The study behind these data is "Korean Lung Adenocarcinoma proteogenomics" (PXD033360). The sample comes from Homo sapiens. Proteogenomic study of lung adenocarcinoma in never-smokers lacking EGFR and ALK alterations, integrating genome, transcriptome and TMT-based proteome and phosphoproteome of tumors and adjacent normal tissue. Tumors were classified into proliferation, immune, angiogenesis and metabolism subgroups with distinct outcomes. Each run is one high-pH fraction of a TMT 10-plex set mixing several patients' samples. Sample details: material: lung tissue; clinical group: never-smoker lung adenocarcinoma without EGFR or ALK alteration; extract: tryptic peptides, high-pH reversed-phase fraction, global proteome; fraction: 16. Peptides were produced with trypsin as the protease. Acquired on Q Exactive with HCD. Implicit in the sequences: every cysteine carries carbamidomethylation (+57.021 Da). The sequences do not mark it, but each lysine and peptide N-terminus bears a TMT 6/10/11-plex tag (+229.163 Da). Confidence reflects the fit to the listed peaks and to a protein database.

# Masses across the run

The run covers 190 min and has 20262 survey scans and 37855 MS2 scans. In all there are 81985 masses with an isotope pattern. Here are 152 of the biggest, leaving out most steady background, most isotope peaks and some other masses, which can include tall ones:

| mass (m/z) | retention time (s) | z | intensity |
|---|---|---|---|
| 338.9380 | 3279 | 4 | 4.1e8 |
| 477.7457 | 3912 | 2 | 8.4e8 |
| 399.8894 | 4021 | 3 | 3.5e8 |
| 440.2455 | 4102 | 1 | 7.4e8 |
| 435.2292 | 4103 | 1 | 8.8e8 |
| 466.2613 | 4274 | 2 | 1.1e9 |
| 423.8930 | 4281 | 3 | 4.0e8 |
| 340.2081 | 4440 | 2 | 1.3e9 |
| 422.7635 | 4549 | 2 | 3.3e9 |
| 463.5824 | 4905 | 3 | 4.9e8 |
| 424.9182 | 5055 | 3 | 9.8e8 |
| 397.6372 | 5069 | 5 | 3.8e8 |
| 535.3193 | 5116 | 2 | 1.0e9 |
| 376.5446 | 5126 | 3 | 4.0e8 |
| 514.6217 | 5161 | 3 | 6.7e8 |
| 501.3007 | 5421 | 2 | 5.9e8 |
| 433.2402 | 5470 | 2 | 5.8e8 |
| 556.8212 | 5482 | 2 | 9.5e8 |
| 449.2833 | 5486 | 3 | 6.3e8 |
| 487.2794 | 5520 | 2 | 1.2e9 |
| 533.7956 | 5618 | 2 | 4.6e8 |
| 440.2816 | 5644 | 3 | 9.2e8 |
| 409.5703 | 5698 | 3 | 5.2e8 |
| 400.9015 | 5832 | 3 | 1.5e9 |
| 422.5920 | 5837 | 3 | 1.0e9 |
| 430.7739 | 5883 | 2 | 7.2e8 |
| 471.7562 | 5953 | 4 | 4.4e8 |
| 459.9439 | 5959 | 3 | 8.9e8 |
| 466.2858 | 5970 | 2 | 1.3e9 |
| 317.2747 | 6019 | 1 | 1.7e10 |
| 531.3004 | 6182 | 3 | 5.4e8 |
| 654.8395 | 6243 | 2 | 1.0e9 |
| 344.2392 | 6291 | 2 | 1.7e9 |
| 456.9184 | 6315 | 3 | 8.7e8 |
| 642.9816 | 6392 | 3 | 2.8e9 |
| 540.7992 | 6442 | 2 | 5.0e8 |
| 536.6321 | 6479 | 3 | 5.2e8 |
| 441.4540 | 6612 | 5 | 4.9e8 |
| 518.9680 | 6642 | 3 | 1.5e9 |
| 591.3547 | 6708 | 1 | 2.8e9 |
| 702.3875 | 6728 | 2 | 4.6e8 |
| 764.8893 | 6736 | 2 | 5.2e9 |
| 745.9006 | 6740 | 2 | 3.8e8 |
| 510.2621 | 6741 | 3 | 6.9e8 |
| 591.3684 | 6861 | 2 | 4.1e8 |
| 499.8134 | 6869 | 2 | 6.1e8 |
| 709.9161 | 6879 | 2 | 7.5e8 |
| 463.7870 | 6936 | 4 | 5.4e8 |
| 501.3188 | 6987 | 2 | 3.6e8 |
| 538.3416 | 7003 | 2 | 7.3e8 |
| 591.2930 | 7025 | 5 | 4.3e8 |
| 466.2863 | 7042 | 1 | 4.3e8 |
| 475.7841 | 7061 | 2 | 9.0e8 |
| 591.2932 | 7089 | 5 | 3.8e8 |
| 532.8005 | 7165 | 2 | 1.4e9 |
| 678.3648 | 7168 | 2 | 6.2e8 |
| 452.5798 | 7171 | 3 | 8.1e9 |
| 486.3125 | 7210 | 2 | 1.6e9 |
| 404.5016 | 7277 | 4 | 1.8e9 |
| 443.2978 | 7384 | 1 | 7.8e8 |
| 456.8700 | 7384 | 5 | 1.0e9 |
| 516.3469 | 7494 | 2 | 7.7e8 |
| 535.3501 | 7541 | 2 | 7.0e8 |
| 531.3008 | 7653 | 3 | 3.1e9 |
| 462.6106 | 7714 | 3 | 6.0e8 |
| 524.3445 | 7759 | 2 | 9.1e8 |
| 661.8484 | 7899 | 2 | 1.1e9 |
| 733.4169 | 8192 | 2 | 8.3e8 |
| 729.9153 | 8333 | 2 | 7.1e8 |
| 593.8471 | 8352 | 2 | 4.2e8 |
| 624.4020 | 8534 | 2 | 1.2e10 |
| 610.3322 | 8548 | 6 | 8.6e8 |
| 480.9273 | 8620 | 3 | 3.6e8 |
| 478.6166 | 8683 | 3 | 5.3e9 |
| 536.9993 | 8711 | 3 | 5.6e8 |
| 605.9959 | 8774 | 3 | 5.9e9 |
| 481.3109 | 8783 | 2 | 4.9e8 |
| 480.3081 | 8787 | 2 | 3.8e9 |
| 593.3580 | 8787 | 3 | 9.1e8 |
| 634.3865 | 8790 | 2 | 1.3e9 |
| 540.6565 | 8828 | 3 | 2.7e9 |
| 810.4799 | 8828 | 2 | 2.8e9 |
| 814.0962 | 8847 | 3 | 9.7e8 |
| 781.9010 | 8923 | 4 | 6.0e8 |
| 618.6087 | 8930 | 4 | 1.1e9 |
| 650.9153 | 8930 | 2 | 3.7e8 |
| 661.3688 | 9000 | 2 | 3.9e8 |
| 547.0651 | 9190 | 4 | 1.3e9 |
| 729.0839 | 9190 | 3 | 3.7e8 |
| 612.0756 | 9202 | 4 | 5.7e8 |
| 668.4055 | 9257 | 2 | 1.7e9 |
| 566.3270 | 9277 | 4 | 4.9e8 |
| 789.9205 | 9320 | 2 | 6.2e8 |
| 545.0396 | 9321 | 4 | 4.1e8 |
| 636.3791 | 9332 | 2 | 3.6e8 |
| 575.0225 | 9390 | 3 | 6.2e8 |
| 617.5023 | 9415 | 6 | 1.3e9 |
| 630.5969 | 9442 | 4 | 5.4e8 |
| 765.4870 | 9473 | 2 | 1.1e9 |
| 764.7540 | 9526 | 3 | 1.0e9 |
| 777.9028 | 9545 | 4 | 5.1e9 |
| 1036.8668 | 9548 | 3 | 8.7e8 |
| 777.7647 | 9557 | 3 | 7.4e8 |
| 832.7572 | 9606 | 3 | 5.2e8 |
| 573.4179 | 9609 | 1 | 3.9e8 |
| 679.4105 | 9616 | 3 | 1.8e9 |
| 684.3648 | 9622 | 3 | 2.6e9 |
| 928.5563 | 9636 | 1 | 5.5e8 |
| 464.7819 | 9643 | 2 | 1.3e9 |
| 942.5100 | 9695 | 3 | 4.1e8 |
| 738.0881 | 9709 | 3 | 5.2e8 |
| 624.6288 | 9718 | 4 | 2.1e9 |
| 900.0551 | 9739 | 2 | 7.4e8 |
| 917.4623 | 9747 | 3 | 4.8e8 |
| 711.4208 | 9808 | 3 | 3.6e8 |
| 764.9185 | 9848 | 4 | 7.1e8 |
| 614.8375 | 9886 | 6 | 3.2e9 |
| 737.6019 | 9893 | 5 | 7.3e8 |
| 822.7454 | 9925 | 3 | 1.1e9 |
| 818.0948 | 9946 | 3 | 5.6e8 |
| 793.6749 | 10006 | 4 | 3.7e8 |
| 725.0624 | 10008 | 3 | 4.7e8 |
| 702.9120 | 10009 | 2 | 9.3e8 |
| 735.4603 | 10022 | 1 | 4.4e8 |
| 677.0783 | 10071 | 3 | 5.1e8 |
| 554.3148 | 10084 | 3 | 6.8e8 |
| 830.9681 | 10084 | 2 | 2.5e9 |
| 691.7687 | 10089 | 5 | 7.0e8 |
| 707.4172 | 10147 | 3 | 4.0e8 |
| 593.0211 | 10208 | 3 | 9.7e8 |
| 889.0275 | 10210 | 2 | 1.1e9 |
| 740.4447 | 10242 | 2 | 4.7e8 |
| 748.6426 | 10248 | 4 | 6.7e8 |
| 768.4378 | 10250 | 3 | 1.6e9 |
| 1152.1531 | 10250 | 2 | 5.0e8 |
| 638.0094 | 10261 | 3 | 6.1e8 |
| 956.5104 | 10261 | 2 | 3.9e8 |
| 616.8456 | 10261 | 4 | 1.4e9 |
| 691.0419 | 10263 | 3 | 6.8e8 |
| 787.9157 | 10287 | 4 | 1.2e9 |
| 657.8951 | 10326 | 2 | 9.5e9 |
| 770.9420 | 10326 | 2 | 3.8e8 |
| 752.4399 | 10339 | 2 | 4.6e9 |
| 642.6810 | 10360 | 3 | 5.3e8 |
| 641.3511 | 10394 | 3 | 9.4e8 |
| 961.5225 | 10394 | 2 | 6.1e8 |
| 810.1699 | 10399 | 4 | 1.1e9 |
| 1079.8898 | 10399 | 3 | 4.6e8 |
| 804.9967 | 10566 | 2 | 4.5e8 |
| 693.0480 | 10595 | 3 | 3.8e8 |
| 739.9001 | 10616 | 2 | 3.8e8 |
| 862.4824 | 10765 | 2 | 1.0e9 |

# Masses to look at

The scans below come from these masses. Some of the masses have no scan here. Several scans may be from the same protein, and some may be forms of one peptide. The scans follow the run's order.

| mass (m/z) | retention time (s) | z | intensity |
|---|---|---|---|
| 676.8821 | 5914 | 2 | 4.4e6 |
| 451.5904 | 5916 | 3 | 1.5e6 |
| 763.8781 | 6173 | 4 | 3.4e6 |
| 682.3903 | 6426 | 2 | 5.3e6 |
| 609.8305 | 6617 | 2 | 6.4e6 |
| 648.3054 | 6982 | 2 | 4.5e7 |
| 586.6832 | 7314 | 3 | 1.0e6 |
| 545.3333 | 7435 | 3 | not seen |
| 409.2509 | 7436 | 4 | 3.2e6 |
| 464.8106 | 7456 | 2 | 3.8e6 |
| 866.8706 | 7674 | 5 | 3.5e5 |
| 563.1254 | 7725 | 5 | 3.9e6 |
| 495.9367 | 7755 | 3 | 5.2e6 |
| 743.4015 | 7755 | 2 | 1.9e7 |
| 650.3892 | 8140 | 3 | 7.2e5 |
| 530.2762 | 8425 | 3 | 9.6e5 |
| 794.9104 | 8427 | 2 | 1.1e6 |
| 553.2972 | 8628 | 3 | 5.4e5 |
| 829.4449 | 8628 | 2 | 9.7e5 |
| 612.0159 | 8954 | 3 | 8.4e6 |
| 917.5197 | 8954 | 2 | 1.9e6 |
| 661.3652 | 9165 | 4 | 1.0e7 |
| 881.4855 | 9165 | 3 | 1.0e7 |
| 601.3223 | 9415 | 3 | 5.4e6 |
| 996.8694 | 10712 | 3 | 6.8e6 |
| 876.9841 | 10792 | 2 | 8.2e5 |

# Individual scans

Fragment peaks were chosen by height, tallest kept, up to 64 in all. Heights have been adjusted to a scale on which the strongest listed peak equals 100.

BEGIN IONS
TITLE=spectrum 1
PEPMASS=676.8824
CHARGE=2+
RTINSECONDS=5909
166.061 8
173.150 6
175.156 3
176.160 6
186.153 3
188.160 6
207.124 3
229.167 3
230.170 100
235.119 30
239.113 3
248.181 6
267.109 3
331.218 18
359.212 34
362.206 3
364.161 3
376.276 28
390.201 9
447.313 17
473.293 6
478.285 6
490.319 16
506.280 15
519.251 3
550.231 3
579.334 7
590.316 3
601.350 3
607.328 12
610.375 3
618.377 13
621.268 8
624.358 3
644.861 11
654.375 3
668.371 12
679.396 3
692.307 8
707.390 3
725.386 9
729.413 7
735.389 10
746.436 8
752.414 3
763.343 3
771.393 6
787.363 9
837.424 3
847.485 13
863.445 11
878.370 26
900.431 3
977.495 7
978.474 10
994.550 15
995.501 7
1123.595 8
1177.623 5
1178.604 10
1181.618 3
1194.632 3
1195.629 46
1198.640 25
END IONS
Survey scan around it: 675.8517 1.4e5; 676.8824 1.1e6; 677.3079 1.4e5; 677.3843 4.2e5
Top hit: EFTQQNK
Est. probability: 99%
Other candidates: none close
Labelled peaks:
  230.170 cleaved tag
  331.218 a1
  359.212 b1
  376.276 y1
  473.293 y2-NH3
  478.285 a2
  490.319 y2
  506.280 b2
  579.334 a3
  601.350 y3-NH3
  607.328 b3
  618.377 y3
  668.371 parent-NH3^2+
  707.390 a4
  729.413 y4-NH3
  735.389 b4
  746.436 y4
  847.485 y5
  863.445 b5
  977.495 b6
  994.550 y6

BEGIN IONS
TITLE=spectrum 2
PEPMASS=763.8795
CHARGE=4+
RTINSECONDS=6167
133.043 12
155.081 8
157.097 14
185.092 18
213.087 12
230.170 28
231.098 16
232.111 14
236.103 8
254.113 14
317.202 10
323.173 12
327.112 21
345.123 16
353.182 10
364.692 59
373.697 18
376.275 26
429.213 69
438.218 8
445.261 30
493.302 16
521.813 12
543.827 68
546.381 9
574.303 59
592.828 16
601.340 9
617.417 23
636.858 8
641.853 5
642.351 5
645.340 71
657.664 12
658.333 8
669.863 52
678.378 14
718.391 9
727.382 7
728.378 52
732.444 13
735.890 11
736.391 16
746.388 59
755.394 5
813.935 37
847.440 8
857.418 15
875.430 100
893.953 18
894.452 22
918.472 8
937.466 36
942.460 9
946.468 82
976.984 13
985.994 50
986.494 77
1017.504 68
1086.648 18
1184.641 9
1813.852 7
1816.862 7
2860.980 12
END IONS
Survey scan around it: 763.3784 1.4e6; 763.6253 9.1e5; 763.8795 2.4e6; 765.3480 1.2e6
Top hit: SQEATEAAPSCVGDM(ox)ADTPRDAGLK via the M+1 peak
Est. probability: 70%
Other candidates: SQEATEAAP(ox)SCVGDMADTPRDAGLK via the M+1 peak (prob. 20%)
Labelled peaks, taking the likeliest candidate:
  133.043 C(cam) immonium
  157.097 VG internal
  185.092 PS internal
  213.087 TE-H2O internal
  230.170 cleaved tag
  231.098 TE internal
  317.202 b1
  327.112 PSC-H2O internal
  345.123 PSC internal
  376.275 y1
  445.261 b2
  493.302 y7^2+
  543.827 y8^2+
  546.381 y3
  574.303 b3
  592.828 y9-NH3^2+
  601.340 y9^2+
  617.417 y4
  636.858 y10^2+
  645.340 b4
  718.391 a5
  728.378 b5-H2O
  732.444 y5
  746.388 b5
  847.440 a6
  857.418 b6-H2O
  875.430 b6
  918.472 a7
  946.468 b7
  1017.504 b8
  1086.648 y8
  1184.641 y9-NH3

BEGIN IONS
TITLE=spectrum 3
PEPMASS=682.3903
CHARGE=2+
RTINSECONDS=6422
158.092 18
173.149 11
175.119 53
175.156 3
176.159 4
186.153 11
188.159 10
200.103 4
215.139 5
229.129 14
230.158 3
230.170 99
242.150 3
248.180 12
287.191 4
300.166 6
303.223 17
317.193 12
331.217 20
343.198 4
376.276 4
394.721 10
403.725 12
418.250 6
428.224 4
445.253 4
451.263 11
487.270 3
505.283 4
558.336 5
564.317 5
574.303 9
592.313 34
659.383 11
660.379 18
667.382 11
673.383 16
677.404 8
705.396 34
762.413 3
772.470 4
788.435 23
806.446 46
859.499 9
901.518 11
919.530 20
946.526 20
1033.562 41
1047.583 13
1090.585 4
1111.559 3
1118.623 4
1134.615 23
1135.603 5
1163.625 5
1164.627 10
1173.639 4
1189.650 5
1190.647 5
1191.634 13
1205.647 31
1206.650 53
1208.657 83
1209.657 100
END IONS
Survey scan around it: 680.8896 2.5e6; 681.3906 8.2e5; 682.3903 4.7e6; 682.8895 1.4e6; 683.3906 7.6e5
Top hit: TSSSITLQAAR
Est. probability: 99%
Other candidates: none close
Labelled peaks:
  158.092 y1-NH3
  175.119 y1
  200.103 QA internal
  215.139 IT internal
  229.129 y2-NH3
  230.170 cleaved tag
  242.150 LQ internal
  300.166 y3-NH3
  303.223 a1
  317.193 y3
  331.217 b1
  343.198 TLQ internal
  418.250 b2
  428.224 y4-NH3
  445.253 y4
  487.270 b3-H2O
  505.283 b3
  558.336 y5
  564.317 a4
  574.303 b4-H2O
  592.313 b4
  659.383 y6
  673.383 parent-H2O^2+
  677.404 a5
  705.396 b5
  772.470 y7
  788.435 b6-H2O
  806.446 b6
  859.499 y8
  901.518 b7-H2O
  919.530 b7
  946.526 y9
  1033.562 y10
  1047.583 b8
  1118.623 b9
  1189.650 b10
  1190.647 b10 isotope

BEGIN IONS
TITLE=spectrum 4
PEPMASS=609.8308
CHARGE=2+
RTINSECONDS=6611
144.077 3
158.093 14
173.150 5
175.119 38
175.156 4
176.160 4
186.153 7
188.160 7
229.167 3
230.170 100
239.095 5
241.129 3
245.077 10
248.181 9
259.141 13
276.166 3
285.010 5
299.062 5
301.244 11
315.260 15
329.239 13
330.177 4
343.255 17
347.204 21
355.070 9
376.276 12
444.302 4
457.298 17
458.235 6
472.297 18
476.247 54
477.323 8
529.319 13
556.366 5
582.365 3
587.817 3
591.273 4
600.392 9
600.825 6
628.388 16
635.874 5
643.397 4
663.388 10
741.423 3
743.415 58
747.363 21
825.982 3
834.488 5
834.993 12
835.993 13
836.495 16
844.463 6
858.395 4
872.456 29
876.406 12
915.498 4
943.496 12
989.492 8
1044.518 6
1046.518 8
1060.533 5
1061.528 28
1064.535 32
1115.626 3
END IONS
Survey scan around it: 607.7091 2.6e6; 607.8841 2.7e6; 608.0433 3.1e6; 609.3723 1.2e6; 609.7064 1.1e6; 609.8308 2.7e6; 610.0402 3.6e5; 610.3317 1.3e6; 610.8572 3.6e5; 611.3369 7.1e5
Top hit: LEGVDEATR
Est. probability: 99%
Other candidates: none close
Labelled peaks:
  158.093 y1-NH3
  175.119 y1
  230.170 cleaved tag
  245.077 DE internal
  259.141 y2-NH3
  276.166 y2
  315.260 a1
  330.177 y3-NH3
  343.255 b1
  347.204 y3
  444.302 a2
  458.235 y4-H2O
  472.297 b2
  476.247 y4
  529.319 b3
  591.273 y5
  600.392 a4
  600.825 parent-H2O^2+
  628.388 b4
  743.415 b5
  747.363 y7
  844.463 a6
  858.395 y8-H2O
  872.456 b6
  876.406 y8
  915.498 a7
  943.496 b7

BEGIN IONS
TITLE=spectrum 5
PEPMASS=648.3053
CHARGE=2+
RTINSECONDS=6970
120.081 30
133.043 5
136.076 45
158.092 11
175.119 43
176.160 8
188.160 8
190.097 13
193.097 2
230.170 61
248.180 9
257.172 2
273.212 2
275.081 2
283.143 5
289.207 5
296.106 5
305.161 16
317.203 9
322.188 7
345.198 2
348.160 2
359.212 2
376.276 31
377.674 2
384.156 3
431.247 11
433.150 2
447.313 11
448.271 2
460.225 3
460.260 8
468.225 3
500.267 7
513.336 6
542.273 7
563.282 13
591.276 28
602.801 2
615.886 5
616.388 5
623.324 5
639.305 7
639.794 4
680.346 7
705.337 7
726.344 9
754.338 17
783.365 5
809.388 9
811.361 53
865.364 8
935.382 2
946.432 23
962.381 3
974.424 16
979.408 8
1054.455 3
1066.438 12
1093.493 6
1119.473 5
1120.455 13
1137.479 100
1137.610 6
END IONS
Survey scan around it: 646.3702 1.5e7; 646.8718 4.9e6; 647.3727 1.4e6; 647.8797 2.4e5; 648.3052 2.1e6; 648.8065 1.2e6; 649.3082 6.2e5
Top hit: SNCYGYFR
Est. probability: 99%
Other candidates: none close
Labelled peaks:
  120.081 F immonium
  133.043 C(cam) immonium
  136.076 Y immonium
  158.092 y1-NH3
  175.119 y1
  230.170 cleaved tag
  275.081 NC internal
  289.207 a1
  305.161 y2-NH3
  317.203 b1
  322.188 y2
  384.156 YGY internal
  431.247 b2
  468.225 y3-NH3
  542.273 y4
  563.282 a3
  591.276 b3
  639.305 parent-H2O^2+
  639.794 parent-NH3^2+
  705.337 y5
  726.344 a4
  754.338 b4
  783.365 a5
  811.361 b5
  865.364 y6
  946.432 a6
  962.381 y7-NH3
  974.424 b6
  979.408 y7

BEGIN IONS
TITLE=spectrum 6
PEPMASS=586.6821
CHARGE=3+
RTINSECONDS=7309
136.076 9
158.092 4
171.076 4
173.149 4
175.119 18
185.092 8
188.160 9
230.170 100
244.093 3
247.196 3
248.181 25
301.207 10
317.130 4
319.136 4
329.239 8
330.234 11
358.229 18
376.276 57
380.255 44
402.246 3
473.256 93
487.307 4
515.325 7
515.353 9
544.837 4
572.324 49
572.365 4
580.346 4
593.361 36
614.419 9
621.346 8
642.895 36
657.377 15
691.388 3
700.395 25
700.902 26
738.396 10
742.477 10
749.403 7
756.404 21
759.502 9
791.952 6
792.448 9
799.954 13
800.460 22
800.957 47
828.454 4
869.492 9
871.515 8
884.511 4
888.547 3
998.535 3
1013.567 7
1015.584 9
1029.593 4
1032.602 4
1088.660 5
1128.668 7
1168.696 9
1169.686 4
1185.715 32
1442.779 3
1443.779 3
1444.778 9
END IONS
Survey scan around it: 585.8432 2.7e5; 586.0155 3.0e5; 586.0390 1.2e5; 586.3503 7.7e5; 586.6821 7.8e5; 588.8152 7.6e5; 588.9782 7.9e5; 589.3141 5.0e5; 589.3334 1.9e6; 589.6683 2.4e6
Top hit: QDVPSLEGAVRK via the M+1 peak
Est. probability: 99%
Other candidates: none close
Labelled peaks:
  185.092 PS internal
  230.170 cleaved tag
  330.234 a1
  358.229 b1
  376.276 y1
  380.255 y5^2+
  473.256 b2
  515.353 y2-NH3
  544.837 y8^2+
  572.324 b3
  580.346 parent-H2O^3+
  593.361 y9^2+
  614.419 y3-NH3
  642.895 y10^2+
  691.388 b11^2+
  738.396 b5-H2O
  742.477 y5-NH3
  756.404 b5
  759.502 y5
  869.492 b6
  871.515 y6-NH3
  888.547 y6
  998.535 b7
  1088.660 y8
  1168.696 y9-NH3
  1185.715 y9

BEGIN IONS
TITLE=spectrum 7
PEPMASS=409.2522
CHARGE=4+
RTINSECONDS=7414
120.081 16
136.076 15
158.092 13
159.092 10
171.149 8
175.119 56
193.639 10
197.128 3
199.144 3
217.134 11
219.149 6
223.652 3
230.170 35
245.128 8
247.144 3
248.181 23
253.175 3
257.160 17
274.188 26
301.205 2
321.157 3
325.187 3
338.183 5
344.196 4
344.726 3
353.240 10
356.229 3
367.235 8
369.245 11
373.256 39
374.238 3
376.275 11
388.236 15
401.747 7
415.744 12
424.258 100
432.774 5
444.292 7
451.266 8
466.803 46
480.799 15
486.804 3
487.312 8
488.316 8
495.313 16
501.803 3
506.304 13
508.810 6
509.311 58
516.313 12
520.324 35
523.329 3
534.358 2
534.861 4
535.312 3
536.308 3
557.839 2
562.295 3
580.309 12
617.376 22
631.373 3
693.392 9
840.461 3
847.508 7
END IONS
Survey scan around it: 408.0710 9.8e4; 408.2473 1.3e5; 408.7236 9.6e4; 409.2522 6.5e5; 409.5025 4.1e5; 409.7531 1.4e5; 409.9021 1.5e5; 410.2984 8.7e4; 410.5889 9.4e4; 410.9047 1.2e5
Top hit: HRPLNLGPFVVR
Est. probability: 98%
Other candidates: none close
Labelled peaks:
  120.081 F immonium
  158.092 y1-NH3
  171.149 VV-CO internal
  175.119 y1
  199.144 VV internal
  217.134 PF-CO internal
  219.149 FV-CO internal
  230.170 cleaved tag
  245.128 PF internal
  247.144 FV internal
  257.160 y2-NH3
  274.188 y2
  325.187 PLN internal
  344.196 PFV internal
  356.229 y3-NH3
  373.256 y3
  415.744 b5-NH3^2+
  424.258 b5^2+
  451.266 y8^2+
  480.799 b6^2+
  506.304 b2-NH3
  509.311 b7^2+
  520.324 y4
  523.329 b2
  557.839 b8^2+
  617.376 y5
  631.373 b9^2+
  847.508 b5

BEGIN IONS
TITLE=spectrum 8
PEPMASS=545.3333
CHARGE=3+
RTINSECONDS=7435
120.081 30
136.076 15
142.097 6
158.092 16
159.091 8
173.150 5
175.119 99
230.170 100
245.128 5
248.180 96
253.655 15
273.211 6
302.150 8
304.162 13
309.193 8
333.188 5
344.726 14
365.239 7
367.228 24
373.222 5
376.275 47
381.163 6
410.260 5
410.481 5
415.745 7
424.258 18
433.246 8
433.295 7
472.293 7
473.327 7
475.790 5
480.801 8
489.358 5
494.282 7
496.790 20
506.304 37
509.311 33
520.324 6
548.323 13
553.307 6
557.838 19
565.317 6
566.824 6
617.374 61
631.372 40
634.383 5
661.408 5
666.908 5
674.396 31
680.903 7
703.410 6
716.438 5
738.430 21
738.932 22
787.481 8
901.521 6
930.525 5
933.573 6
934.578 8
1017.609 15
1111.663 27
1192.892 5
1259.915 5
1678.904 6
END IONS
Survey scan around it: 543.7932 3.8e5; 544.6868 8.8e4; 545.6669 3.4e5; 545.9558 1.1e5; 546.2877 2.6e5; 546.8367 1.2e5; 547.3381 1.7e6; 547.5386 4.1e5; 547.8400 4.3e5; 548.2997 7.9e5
The same neutral mass as scan 7, at another charge and at about the same time. Shared peaks include that scan's b5^2+, b6^2+, b7^2+, b8^2+, b9^2+, y1, y4 and y5.
Top hit: HRPLNLGPFVVR
Est. probability: 99%
Other candidates: none close
Labelled peaks:
  120.081 F immonium
  158.092 y1-NH3
  175.119 y1
  230.170 cleaved tag
  245.128 PF internal
  253.655 b2-NH3^2+
  302.150 GPF internal
  309.193 y5^2+
  367.228 b1
  415.745 b5-NH3^2+
  424.258 b5^2+
  472.293 b6-NH3^2+
  480.801 b6^2+
  506.304 b2-NH3
  509.311 b7^2+
  520.324 y4
  557.838 b8^2+
  617.374 y5
  631.372 b9^2+
  634.383 y11^2+
  674.396 y6
  680.903 b10^2+
  716.438 b4-NH3
  787.481 y7
  901.521 y8
  1017.609 b7
  1111.663 y10

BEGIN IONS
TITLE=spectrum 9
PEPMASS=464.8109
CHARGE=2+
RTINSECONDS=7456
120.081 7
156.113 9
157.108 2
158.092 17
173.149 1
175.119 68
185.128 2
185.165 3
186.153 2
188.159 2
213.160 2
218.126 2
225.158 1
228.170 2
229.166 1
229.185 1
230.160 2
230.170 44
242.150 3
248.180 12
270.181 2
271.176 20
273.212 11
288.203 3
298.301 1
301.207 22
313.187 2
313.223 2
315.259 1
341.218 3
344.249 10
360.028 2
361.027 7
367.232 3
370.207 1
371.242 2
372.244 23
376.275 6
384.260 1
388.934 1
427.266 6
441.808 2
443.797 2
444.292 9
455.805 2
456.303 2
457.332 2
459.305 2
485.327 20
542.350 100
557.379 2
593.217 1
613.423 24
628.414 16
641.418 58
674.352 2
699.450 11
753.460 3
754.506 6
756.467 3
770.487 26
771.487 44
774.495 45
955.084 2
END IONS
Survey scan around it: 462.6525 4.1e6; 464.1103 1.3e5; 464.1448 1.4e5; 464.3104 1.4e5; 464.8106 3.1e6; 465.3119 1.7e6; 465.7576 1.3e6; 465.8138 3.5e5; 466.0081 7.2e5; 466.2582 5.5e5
Top hit: AALGVLR
Est. probability: 99%
Other candidates: none close
Labelled peaks:
  157.108 y1-H2O
  158.092 y1-NH3
  175.119 y1
  185.128 AL internal
  185.165 VL-CO internal
  213.160 VL internal
  230.170 cleaved tag
  242.150 ALG internal
  270.181 LGV internal
  271.176 y2-NH3
  273.212 a1
  288.203 y2
  301.207 b1
  341.218 ALGV internal
  344.249 a2
  372.244 b2
  427.266 y4-NH3
  444.292 y4
  455.805 parent-H2O^2+
  456.303 parent-H2O^2+ isotope
  457.332 a3
  485.327 b3
  542.350 b4
  557.379 y5
  613.423 a5
  628.414 y6
  641.418 b5
  754.506 b6

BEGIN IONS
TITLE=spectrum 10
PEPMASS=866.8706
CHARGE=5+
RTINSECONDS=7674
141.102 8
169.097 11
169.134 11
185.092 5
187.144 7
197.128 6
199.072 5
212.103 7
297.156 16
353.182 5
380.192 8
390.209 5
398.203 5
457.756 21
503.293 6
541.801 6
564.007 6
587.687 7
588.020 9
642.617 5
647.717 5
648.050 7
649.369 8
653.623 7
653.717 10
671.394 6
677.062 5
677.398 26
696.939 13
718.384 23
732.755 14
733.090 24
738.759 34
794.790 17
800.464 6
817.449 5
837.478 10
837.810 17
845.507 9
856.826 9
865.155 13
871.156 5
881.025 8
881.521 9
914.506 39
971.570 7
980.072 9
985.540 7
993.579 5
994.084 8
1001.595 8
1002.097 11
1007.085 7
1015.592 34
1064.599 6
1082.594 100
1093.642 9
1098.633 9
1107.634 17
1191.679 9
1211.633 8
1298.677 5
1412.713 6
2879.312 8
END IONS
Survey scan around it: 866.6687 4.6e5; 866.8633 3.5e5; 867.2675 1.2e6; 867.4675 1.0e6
Top hit: RVEIQM(ox)PKPAEAPTAPSPAQTLENSEPAPVSQLQSR via the M+1 peak
Est. probability: 55%
Other candidates: RVEIQMPKP(ox)AEAPTAPSPAQTLENSEPAPVSQLQSR via the M+1 peak (prob. 5%); RVEIQMPKPAEAPTAPSP(ox)AQTLENSEPAPVSQLQSR via the M+1 peak (prob. 5%); RVEIQMP(ox)KPAEAPTAPSPAQTLENSEPAPVSQLQSR via the M+1 peak (prob. 5%)
Labelled peaks, taking the likeliest candidate:
  297.156 PAQ internal
  353.182 APSP internal
  390.209 y3
  398.203 PAQT internal
  457.756 y8^2+
  503.293 y4
  541.801 y10^2+
  718.384 y6
  817.449 y7
  914.506 y8
  985.540 y9
  1082.594 y10
  1211.633 y11
  1298.677 y12
  1412.713 y13

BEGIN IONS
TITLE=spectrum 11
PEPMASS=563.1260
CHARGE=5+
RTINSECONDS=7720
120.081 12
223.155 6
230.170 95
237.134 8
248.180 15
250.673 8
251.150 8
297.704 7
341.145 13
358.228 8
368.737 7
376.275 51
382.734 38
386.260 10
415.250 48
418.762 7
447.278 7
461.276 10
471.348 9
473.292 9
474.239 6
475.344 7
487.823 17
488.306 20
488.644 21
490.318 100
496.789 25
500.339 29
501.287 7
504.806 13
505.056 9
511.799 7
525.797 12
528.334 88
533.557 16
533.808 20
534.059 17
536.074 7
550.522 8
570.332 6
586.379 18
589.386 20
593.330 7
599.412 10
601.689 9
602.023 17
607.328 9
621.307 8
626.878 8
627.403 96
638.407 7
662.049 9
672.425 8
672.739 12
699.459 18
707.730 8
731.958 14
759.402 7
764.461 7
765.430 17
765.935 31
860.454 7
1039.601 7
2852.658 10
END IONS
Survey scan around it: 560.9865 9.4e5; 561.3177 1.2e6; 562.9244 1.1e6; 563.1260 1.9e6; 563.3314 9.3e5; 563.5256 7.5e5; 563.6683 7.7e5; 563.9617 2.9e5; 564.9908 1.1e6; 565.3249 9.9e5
Top hit: QGIVHLDLKPENIM(ox)CVNK
Est. probability: 90%
Other candidates: none close
Labelled peaks:
  223.155 HL-CO internal
  230.170 cleaved tag
  237.134 VH internal
  251.150 HL internal
  341.145 PEN internal
  358.228 b1
  376.275 y1
  382.734 b5^2+
  415.250 b2
  471.348 LK internal
  473.292 y2-NH3
  488.306 b9^3+
  488.644 b9^3+ isotope
  490.318 y2
  496.789 b7^2+
  500.339 a3
  528.334 b3
  586.379 DLK internal
  589.386 y3
  601.689 b12^3+
  602.023 b12^3+ isotope
  627.403 b4
  699.459 LDLK internal
  731.958 b9^2+
  764.461 b5

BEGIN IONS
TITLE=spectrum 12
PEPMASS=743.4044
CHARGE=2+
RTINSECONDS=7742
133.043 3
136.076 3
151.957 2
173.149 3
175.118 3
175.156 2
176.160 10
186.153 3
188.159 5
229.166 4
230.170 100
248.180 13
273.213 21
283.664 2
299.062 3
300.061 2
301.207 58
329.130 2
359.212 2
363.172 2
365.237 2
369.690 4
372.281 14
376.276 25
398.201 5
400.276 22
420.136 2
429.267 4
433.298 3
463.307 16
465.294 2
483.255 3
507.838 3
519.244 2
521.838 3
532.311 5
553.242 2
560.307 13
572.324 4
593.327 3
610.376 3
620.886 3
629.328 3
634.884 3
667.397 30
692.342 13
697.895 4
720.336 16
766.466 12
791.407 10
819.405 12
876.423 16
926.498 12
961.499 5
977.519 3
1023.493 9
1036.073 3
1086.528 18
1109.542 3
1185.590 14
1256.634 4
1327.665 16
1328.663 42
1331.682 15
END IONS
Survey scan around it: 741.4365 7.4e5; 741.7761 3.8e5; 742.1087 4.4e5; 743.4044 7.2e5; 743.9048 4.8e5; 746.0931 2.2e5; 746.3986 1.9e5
Top hit: AVCCVGFSK
Est. probability: 99%
Other candidates: none close
Labelled peaks:
  133.043 C(cam) immonium
  230.170 cleaved tag
  273.213 a1
  301.207 b1
  372.281 a2
  376.276 y1
  400.276 b2
  420.136 VCC internal
  463.307 y2
  532.311 a3
  560.307 b3
  610.376 y3
  667.397 y4
  692.342 a4
  720.336 b4
  766.466 y5
  791.407 a5
  819.405 b5
  876.423 b6
  926.498 y6
  1023.493 b7
  1086.528 y7
  1185.590 y8

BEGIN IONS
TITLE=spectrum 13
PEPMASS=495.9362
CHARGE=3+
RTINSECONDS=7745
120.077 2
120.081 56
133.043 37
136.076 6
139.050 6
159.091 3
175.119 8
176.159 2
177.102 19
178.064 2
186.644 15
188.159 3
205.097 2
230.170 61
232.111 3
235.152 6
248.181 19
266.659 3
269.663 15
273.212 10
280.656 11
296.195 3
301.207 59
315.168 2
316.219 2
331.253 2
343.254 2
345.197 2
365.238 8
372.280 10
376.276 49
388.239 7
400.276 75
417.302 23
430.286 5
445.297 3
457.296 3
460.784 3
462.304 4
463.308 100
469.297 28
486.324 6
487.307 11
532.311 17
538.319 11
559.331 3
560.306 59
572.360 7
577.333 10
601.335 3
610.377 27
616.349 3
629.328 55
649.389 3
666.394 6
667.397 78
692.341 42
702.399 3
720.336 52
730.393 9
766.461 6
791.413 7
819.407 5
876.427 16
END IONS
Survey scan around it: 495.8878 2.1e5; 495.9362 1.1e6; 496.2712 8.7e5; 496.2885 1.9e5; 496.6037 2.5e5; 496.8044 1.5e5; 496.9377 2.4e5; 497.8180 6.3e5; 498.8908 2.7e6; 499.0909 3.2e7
The same neutral mass as scan 12, at another charge and at about the same time. The peaks in common include scan 12's b4, b5, b6, y1, y2, y3, y4 and y5.
Top hit: AVCCVGFSK
Est. probability: 99%
Other candidates: none close
Labelled peaks:
  120.081 F immonium
  133.043 C(cam) immonium
  177.102 GF-CO internal
  205.097 GF internal
  230.170 cleaved tag
  273.212 a1
  301.207 b1
  372.280 a2
  376.276 y1
  400.276 b2
  445.297 y2-H2O
  463.308 y2
  532.311 a3
  560.306 b3
  610.377 y3
  649.389 y4-H2O
  667.397 y4
  692.341 a4
  720.336 b4
  766.461 y5
  791.413 a5
  819.407 b5
  876.427 b6

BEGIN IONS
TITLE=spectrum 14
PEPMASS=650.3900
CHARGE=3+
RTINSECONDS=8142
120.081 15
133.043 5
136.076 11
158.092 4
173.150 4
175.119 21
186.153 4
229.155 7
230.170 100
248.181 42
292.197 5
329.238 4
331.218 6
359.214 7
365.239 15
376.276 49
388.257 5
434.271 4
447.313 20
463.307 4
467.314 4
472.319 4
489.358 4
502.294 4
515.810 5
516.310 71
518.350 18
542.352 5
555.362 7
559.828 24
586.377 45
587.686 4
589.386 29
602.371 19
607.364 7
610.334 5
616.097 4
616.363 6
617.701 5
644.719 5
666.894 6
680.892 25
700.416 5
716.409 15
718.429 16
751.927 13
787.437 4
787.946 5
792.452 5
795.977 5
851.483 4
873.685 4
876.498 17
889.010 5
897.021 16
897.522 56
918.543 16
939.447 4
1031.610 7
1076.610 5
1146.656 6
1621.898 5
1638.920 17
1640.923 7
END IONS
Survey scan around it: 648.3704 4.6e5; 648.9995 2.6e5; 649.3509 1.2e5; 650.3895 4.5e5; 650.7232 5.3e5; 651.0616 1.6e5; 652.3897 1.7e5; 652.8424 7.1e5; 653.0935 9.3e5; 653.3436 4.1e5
Top hit: ESKLDSLEAAAK
Est. probability: 99%
Other candidates: none close
Labelled peaks:
  230.170 cleaved tag
  331.218 a1
  359.214 b1
  376.276 y1
  447.313 y2
  516.310 b5^2+
  518.350 y3
  559.828 b6^2+
  586.377 KLD internal
  589.386 y4
  607.364 b7-H2O^2+
  616.363 b7^2+
  644.719 parent-NH3^3+
  680.892 b8^2+
  700.416 y5-H2O
  716.409 b9^2+
  718.429 y5
  751.927 b10^2+
  787.437 b11^2+
  787.946 b11^2+ isotope
  795.977 y11^2+
  918.543 y7
  1031.610 b5
  1146.656 y9

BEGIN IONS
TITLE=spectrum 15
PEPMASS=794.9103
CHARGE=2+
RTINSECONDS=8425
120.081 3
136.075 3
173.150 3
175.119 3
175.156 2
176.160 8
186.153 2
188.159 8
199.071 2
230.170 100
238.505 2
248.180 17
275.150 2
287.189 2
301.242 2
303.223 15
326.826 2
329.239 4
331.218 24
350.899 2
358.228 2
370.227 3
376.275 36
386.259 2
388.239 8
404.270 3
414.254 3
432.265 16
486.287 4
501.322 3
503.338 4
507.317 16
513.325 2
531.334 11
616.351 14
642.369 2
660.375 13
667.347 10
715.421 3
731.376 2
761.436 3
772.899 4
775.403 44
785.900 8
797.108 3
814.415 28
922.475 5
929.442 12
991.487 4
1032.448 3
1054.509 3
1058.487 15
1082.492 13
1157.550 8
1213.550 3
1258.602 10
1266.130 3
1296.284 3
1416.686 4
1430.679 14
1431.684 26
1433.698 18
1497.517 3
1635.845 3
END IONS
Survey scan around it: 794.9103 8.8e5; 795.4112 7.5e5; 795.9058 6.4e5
Top hit: TTVEDFCMK
Est. probability: 99%
Other candidates: none close
Labelled peaks:
  120.081 F immonium
  230.170 cleaved tag
  303.223 a1
  331.218 b1
  376.275 y1
  404.270 a2
  414.254 b2-H2O
  432.265 b2
  503.338 a3
  507.317 y2
  513.325 b3-H2O
  531.334 b3
  642.369 b4-H2O
  660.375 b4
  667.347 y3
  775.403 b5
  785.900 parent-H2O^2+
  814.415 y4
  922.475 b6
  929.442 y5
  1054.509 a7
  1058.487 y6
  1082.492 b7
  1157.550 y7
  1213.550 b8
  1258.602 y8
Further peaks fit a co-eluting peptide: VTADVINAAEK (2+), giving b3 501.322, b4 616.351, b5 715.421, y5 761.436

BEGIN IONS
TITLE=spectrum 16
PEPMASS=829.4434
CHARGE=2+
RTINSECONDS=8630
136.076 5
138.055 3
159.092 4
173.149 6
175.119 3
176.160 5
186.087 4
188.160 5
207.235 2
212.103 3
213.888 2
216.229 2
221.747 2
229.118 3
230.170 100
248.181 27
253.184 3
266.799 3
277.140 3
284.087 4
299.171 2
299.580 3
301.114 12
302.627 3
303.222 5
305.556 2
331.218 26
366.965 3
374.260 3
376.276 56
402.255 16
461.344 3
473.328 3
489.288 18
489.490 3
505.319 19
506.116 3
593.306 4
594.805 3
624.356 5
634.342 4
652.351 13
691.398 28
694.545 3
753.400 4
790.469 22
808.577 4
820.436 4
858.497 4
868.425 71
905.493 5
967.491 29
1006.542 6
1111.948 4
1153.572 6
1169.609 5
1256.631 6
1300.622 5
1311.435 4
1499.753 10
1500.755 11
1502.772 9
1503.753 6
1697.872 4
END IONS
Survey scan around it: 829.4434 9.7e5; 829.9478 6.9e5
Top hit: TASYTDVWEK
Est. probability: 99%
Other candidates: none close
Labelled peaks:
  136.076 Y immonium
  159.092 W immonium
  230.170 cleaved tag
  303.222 a1
  331.218 b1
  374.260 a2
  376.276 y1
  402.255 b2
  489.288 b3
  505.319 y2
  624.356 a4
  634.342 b4-H2O
  652.351 b4
  691.398 y3
  753.400 b5
  790.469 y4
  820.436 parent-H2O^2+
  868.425 b6
  905.493 y5
  967.491 b7
  1006.542 y6
  1153.572 b8
  1169.609 y7
  1256.631 y8

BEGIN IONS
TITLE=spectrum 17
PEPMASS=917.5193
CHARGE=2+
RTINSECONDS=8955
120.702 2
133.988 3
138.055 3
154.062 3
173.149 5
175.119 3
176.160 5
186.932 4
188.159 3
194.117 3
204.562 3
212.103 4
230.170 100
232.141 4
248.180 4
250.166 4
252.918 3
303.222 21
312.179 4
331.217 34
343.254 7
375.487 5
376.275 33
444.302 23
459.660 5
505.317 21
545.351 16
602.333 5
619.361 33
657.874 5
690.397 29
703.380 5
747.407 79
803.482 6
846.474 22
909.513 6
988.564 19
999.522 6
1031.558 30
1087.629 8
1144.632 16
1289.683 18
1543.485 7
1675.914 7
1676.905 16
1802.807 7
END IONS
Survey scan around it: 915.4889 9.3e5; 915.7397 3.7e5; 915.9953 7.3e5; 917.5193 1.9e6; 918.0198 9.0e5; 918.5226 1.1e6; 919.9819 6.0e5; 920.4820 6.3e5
Top hit: TLTSDVANLANEK
Est. probability: 99%
Other candidates: none close
Labelled peaks:
  230.170 cleaved tag
  303.222 a1
  331.217 b1
  376.275 y1
  444.302 b2
  505.317 y2
  545.351 b3
  602.333 y3-NH3
  619.361 y3
  690.397 y4
  747.407 b5
  803.482 y5
  846.474 b6
  988.564 y7
  1031.558 b8
  1087.629 y8
  1144.632 b9
  1289.683 y10

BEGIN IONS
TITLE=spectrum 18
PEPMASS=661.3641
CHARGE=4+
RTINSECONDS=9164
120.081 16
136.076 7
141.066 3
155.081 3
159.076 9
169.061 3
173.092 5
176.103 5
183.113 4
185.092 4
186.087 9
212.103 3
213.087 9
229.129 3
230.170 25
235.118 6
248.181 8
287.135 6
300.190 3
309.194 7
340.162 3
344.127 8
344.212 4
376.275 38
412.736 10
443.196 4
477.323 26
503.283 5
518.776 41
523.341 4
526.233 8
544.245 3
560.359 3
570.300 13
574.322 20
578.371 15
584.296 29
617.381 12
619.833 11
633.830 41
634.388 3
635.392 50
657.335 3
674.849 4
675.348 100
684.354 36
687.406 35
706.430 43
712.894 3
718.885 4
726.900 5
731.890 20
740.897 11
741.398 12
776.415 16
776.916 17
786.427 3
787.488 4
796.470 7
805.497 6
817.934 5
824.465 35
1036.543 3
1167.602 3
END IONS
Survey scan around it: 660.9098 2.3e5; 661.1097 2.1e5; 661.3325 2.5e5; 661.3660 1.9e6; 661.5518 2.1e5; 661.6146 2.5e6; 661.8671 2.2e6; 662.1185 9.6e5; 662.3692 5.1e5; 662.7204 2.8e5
Top hit: CLAIHPDMVTIATGQVAGTTK
Est. probability: 99%
Other candidates: none close
Labelled peaks:
  141.066 TG-H2O internal
  155.081 AT-H2O internal
  159.076 TG internal
  173.092 AT internal
  185.092 PD-CO internal
  186.087 GQ internal
  213.087 PD internal
  230.170 cleaved tag
  235.118 HP internal
  287.135 TGQ internal
  309.194 y4-H2O^2+
  344.127 PDM internal
  376.275 y1
  412.736 b5^2+
  443.196 PDMV internal
  477.323 y2
  503.283 b2
  518.776 b7^2+
  544.245 PDMVT internal
  560.359 y3-H2O
  574.322 b3
  578.371 y3
  584.296 b8^2+
  617.381 y4-H2O
  633.830 b9^2+
  635.392 y4
  675.348 b10-H2O^2+
  684.354 b10^2+
  687.406 b4
  706.430 y5
  731.890 b11-H2O^2+
  740.897 b11^2+
  741.398 b11^2+ isotope
  776.415 b12^2+
  776.916 b12^2+ isotope
  787.488 y6-H2O
  796.470 a5
  805.497 y6
  817.934 b13-H2O^2+
  824.465 b5
  1036.543 b7

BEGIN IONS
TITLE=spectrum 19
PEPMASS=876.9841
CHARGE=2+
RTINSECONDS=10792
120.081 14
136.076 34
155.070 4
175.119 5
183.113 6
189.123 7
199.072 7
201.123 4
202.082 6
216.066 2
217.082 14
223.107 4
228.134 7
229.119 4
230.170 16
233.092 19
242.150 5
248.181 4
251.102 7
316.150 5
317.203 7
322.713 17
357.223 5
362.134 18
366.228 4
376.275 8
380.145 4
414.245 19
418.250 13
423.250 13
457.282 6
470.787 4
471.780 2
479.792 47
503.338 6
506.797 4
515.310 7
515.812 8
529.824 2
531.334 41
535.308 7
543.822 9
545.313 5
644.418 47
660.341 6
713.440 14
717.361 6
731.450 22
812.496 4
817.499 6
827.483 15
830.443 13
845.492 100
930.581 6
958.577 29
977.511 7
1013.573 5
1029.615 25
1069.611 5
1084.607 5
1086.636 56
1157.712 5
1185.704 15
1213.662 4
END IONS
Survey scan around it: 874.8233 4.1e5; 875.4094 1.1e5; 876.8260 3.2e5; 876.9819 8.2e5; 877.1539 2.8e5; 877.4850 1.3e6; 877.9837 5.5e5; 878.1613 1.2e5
Top hit: STLLSNLAGVYSEVA
Est. probability: 99%
Other candidates: none close
Labelled peaks:
  136.076 Y immonium
  183.113 LS-H2O internal
  189.123 y2
  199.072 SE-H2O internal
  201.123 LS internal
  202.082 SN internal
  217.082 SE internal
  223.107 YS-CO internal
  228.134 NL internal
  229.119 EV internal
  230.170 cleaved tag
  233.092 YS-H2O internal
  242.150 LAG internal
  251.102 YS internal
  316.150 SEV internal
  317.203 b1
  362.134 YSE-H2O internal
  380.145 YSE internal
  418.250 b2
  503.338 a3
  531.334 b3
  644.418 b4
  713.440 b5-H2O
  731.450 b5
  817.499 a6
  827.483 b6-H2O
  845.492 b6
  930.581 a7
  958.577 b7
  1029.615 b8
  1069.611 b9-NH3
  1086.636 b9
  1157.712 a10
  1185.704 b10

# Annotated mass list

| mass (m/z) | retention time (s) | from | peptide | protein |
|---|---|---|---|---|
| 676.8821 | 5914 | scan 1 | EFTQQNK | ACACA |
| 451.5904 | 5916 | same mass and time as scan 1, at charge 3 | EFTQQNK | ACACA |
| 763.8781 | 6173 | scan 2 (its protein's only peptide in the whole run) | SQEATEAAPSCVGDM(ox)ADTPRDAGLK via the M+1 peak (site uncertain) | SEPTIN9 (rests on one peptide) |
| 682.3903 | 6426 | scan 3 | TSSSITLQAAR | MYLK |
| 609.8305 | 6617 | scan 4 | LEGVDEATR | FDXR |
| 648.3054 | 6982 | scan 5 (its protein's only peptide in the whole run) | SNCYGYFR | REG4 (rests on one peptide) |
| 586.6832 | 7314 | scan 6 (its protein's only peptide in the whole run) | QDVPSLEGAVRK via the M+1 peak | POFUT2 (rests on one peptide) |
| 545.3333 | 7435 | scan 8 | HRPLNLGPFVVR | MRPL1 |
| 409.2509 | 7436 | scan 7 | HRPLNLGPFVVR | MRPL1 |
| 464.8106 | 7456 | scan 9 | AALGVLR | FDXR |
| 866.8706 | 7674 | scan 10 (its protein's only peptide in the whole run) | RVEIQM(ox)PKPAEAPTAPSPAQTLENSEPAPVSQLQSR via the M+1 peak (uncertain) | SEPTIN9, if the peptide is right (rests on one peptide) |
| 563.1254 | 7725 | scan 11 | QGIVHLDLKPENIM(ox)CVNK | MYLK |
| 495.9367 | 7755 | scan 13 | AVCCVGFSK | EML2 |
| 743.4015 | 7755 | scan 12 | AVCCVGFSK | EML2 |
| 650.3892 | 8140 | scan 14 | ESKLDSLEAAAK | MYLK |
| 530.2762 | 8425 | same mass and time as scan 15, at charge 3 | TTVEDFCMK | DRG1 |
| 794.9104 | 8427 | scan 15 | TTVEDFCMK | DRG1 |
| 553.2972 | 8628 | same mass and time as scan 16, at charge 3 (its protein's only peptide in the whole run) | TASYTDVWEK | GLT8D1 (rests on one peptide) |
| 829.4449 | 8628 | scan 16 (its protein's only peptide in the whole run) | TASYTDVWEK | GLT8D1 (rests on one peptide) |
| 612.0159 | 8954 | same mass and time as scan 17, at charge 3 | TLTSDVANLANEK | ROCK2 |
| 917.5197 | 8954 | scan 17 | TLTSDVANLANEK | ROCK2 |
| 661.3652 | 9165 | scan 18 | CLAIHPDMVTIATGQVAGTTK | EML2 |
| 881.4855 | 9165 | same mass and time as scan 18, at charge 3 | CLAIHPDMVTIATGQVAGTTK | EML2 |
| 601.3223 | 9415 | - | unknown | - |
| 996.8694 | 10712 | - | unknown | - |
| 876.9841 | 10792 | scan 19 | STLLSNLAGVYSEVA | DRG1 |

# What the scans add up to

- Scans 3, 11 and 14: 3 peptides of Myosin light chain kinase, smooth muscle (MYLK, Q15746). These scans cover residues 282-293, 341-351 and 1579-1596 of its 1914 residues.
- Scans 4 and 9: 2 peptides of NADPH:adrenodoxin oxidoreductase, mitochondrial (FDXR, P22570). These scans cover residues 210-216 and 333-341 of its 491 residues.
- Scans 12, 13 and 18: 2 peptides of Echinoderm microtubule-associated protein-like 2 (EML2, O95834). These scans cover residues 110-130 and 161-169 of its 649 residues.
- Scans 15 and 19: 2 peptides of Developmentally-regulated GTP-binding protein 1 (DRG1, Q9Y295). These scans cover residues 78-92 and 316-324 of its 367 residues.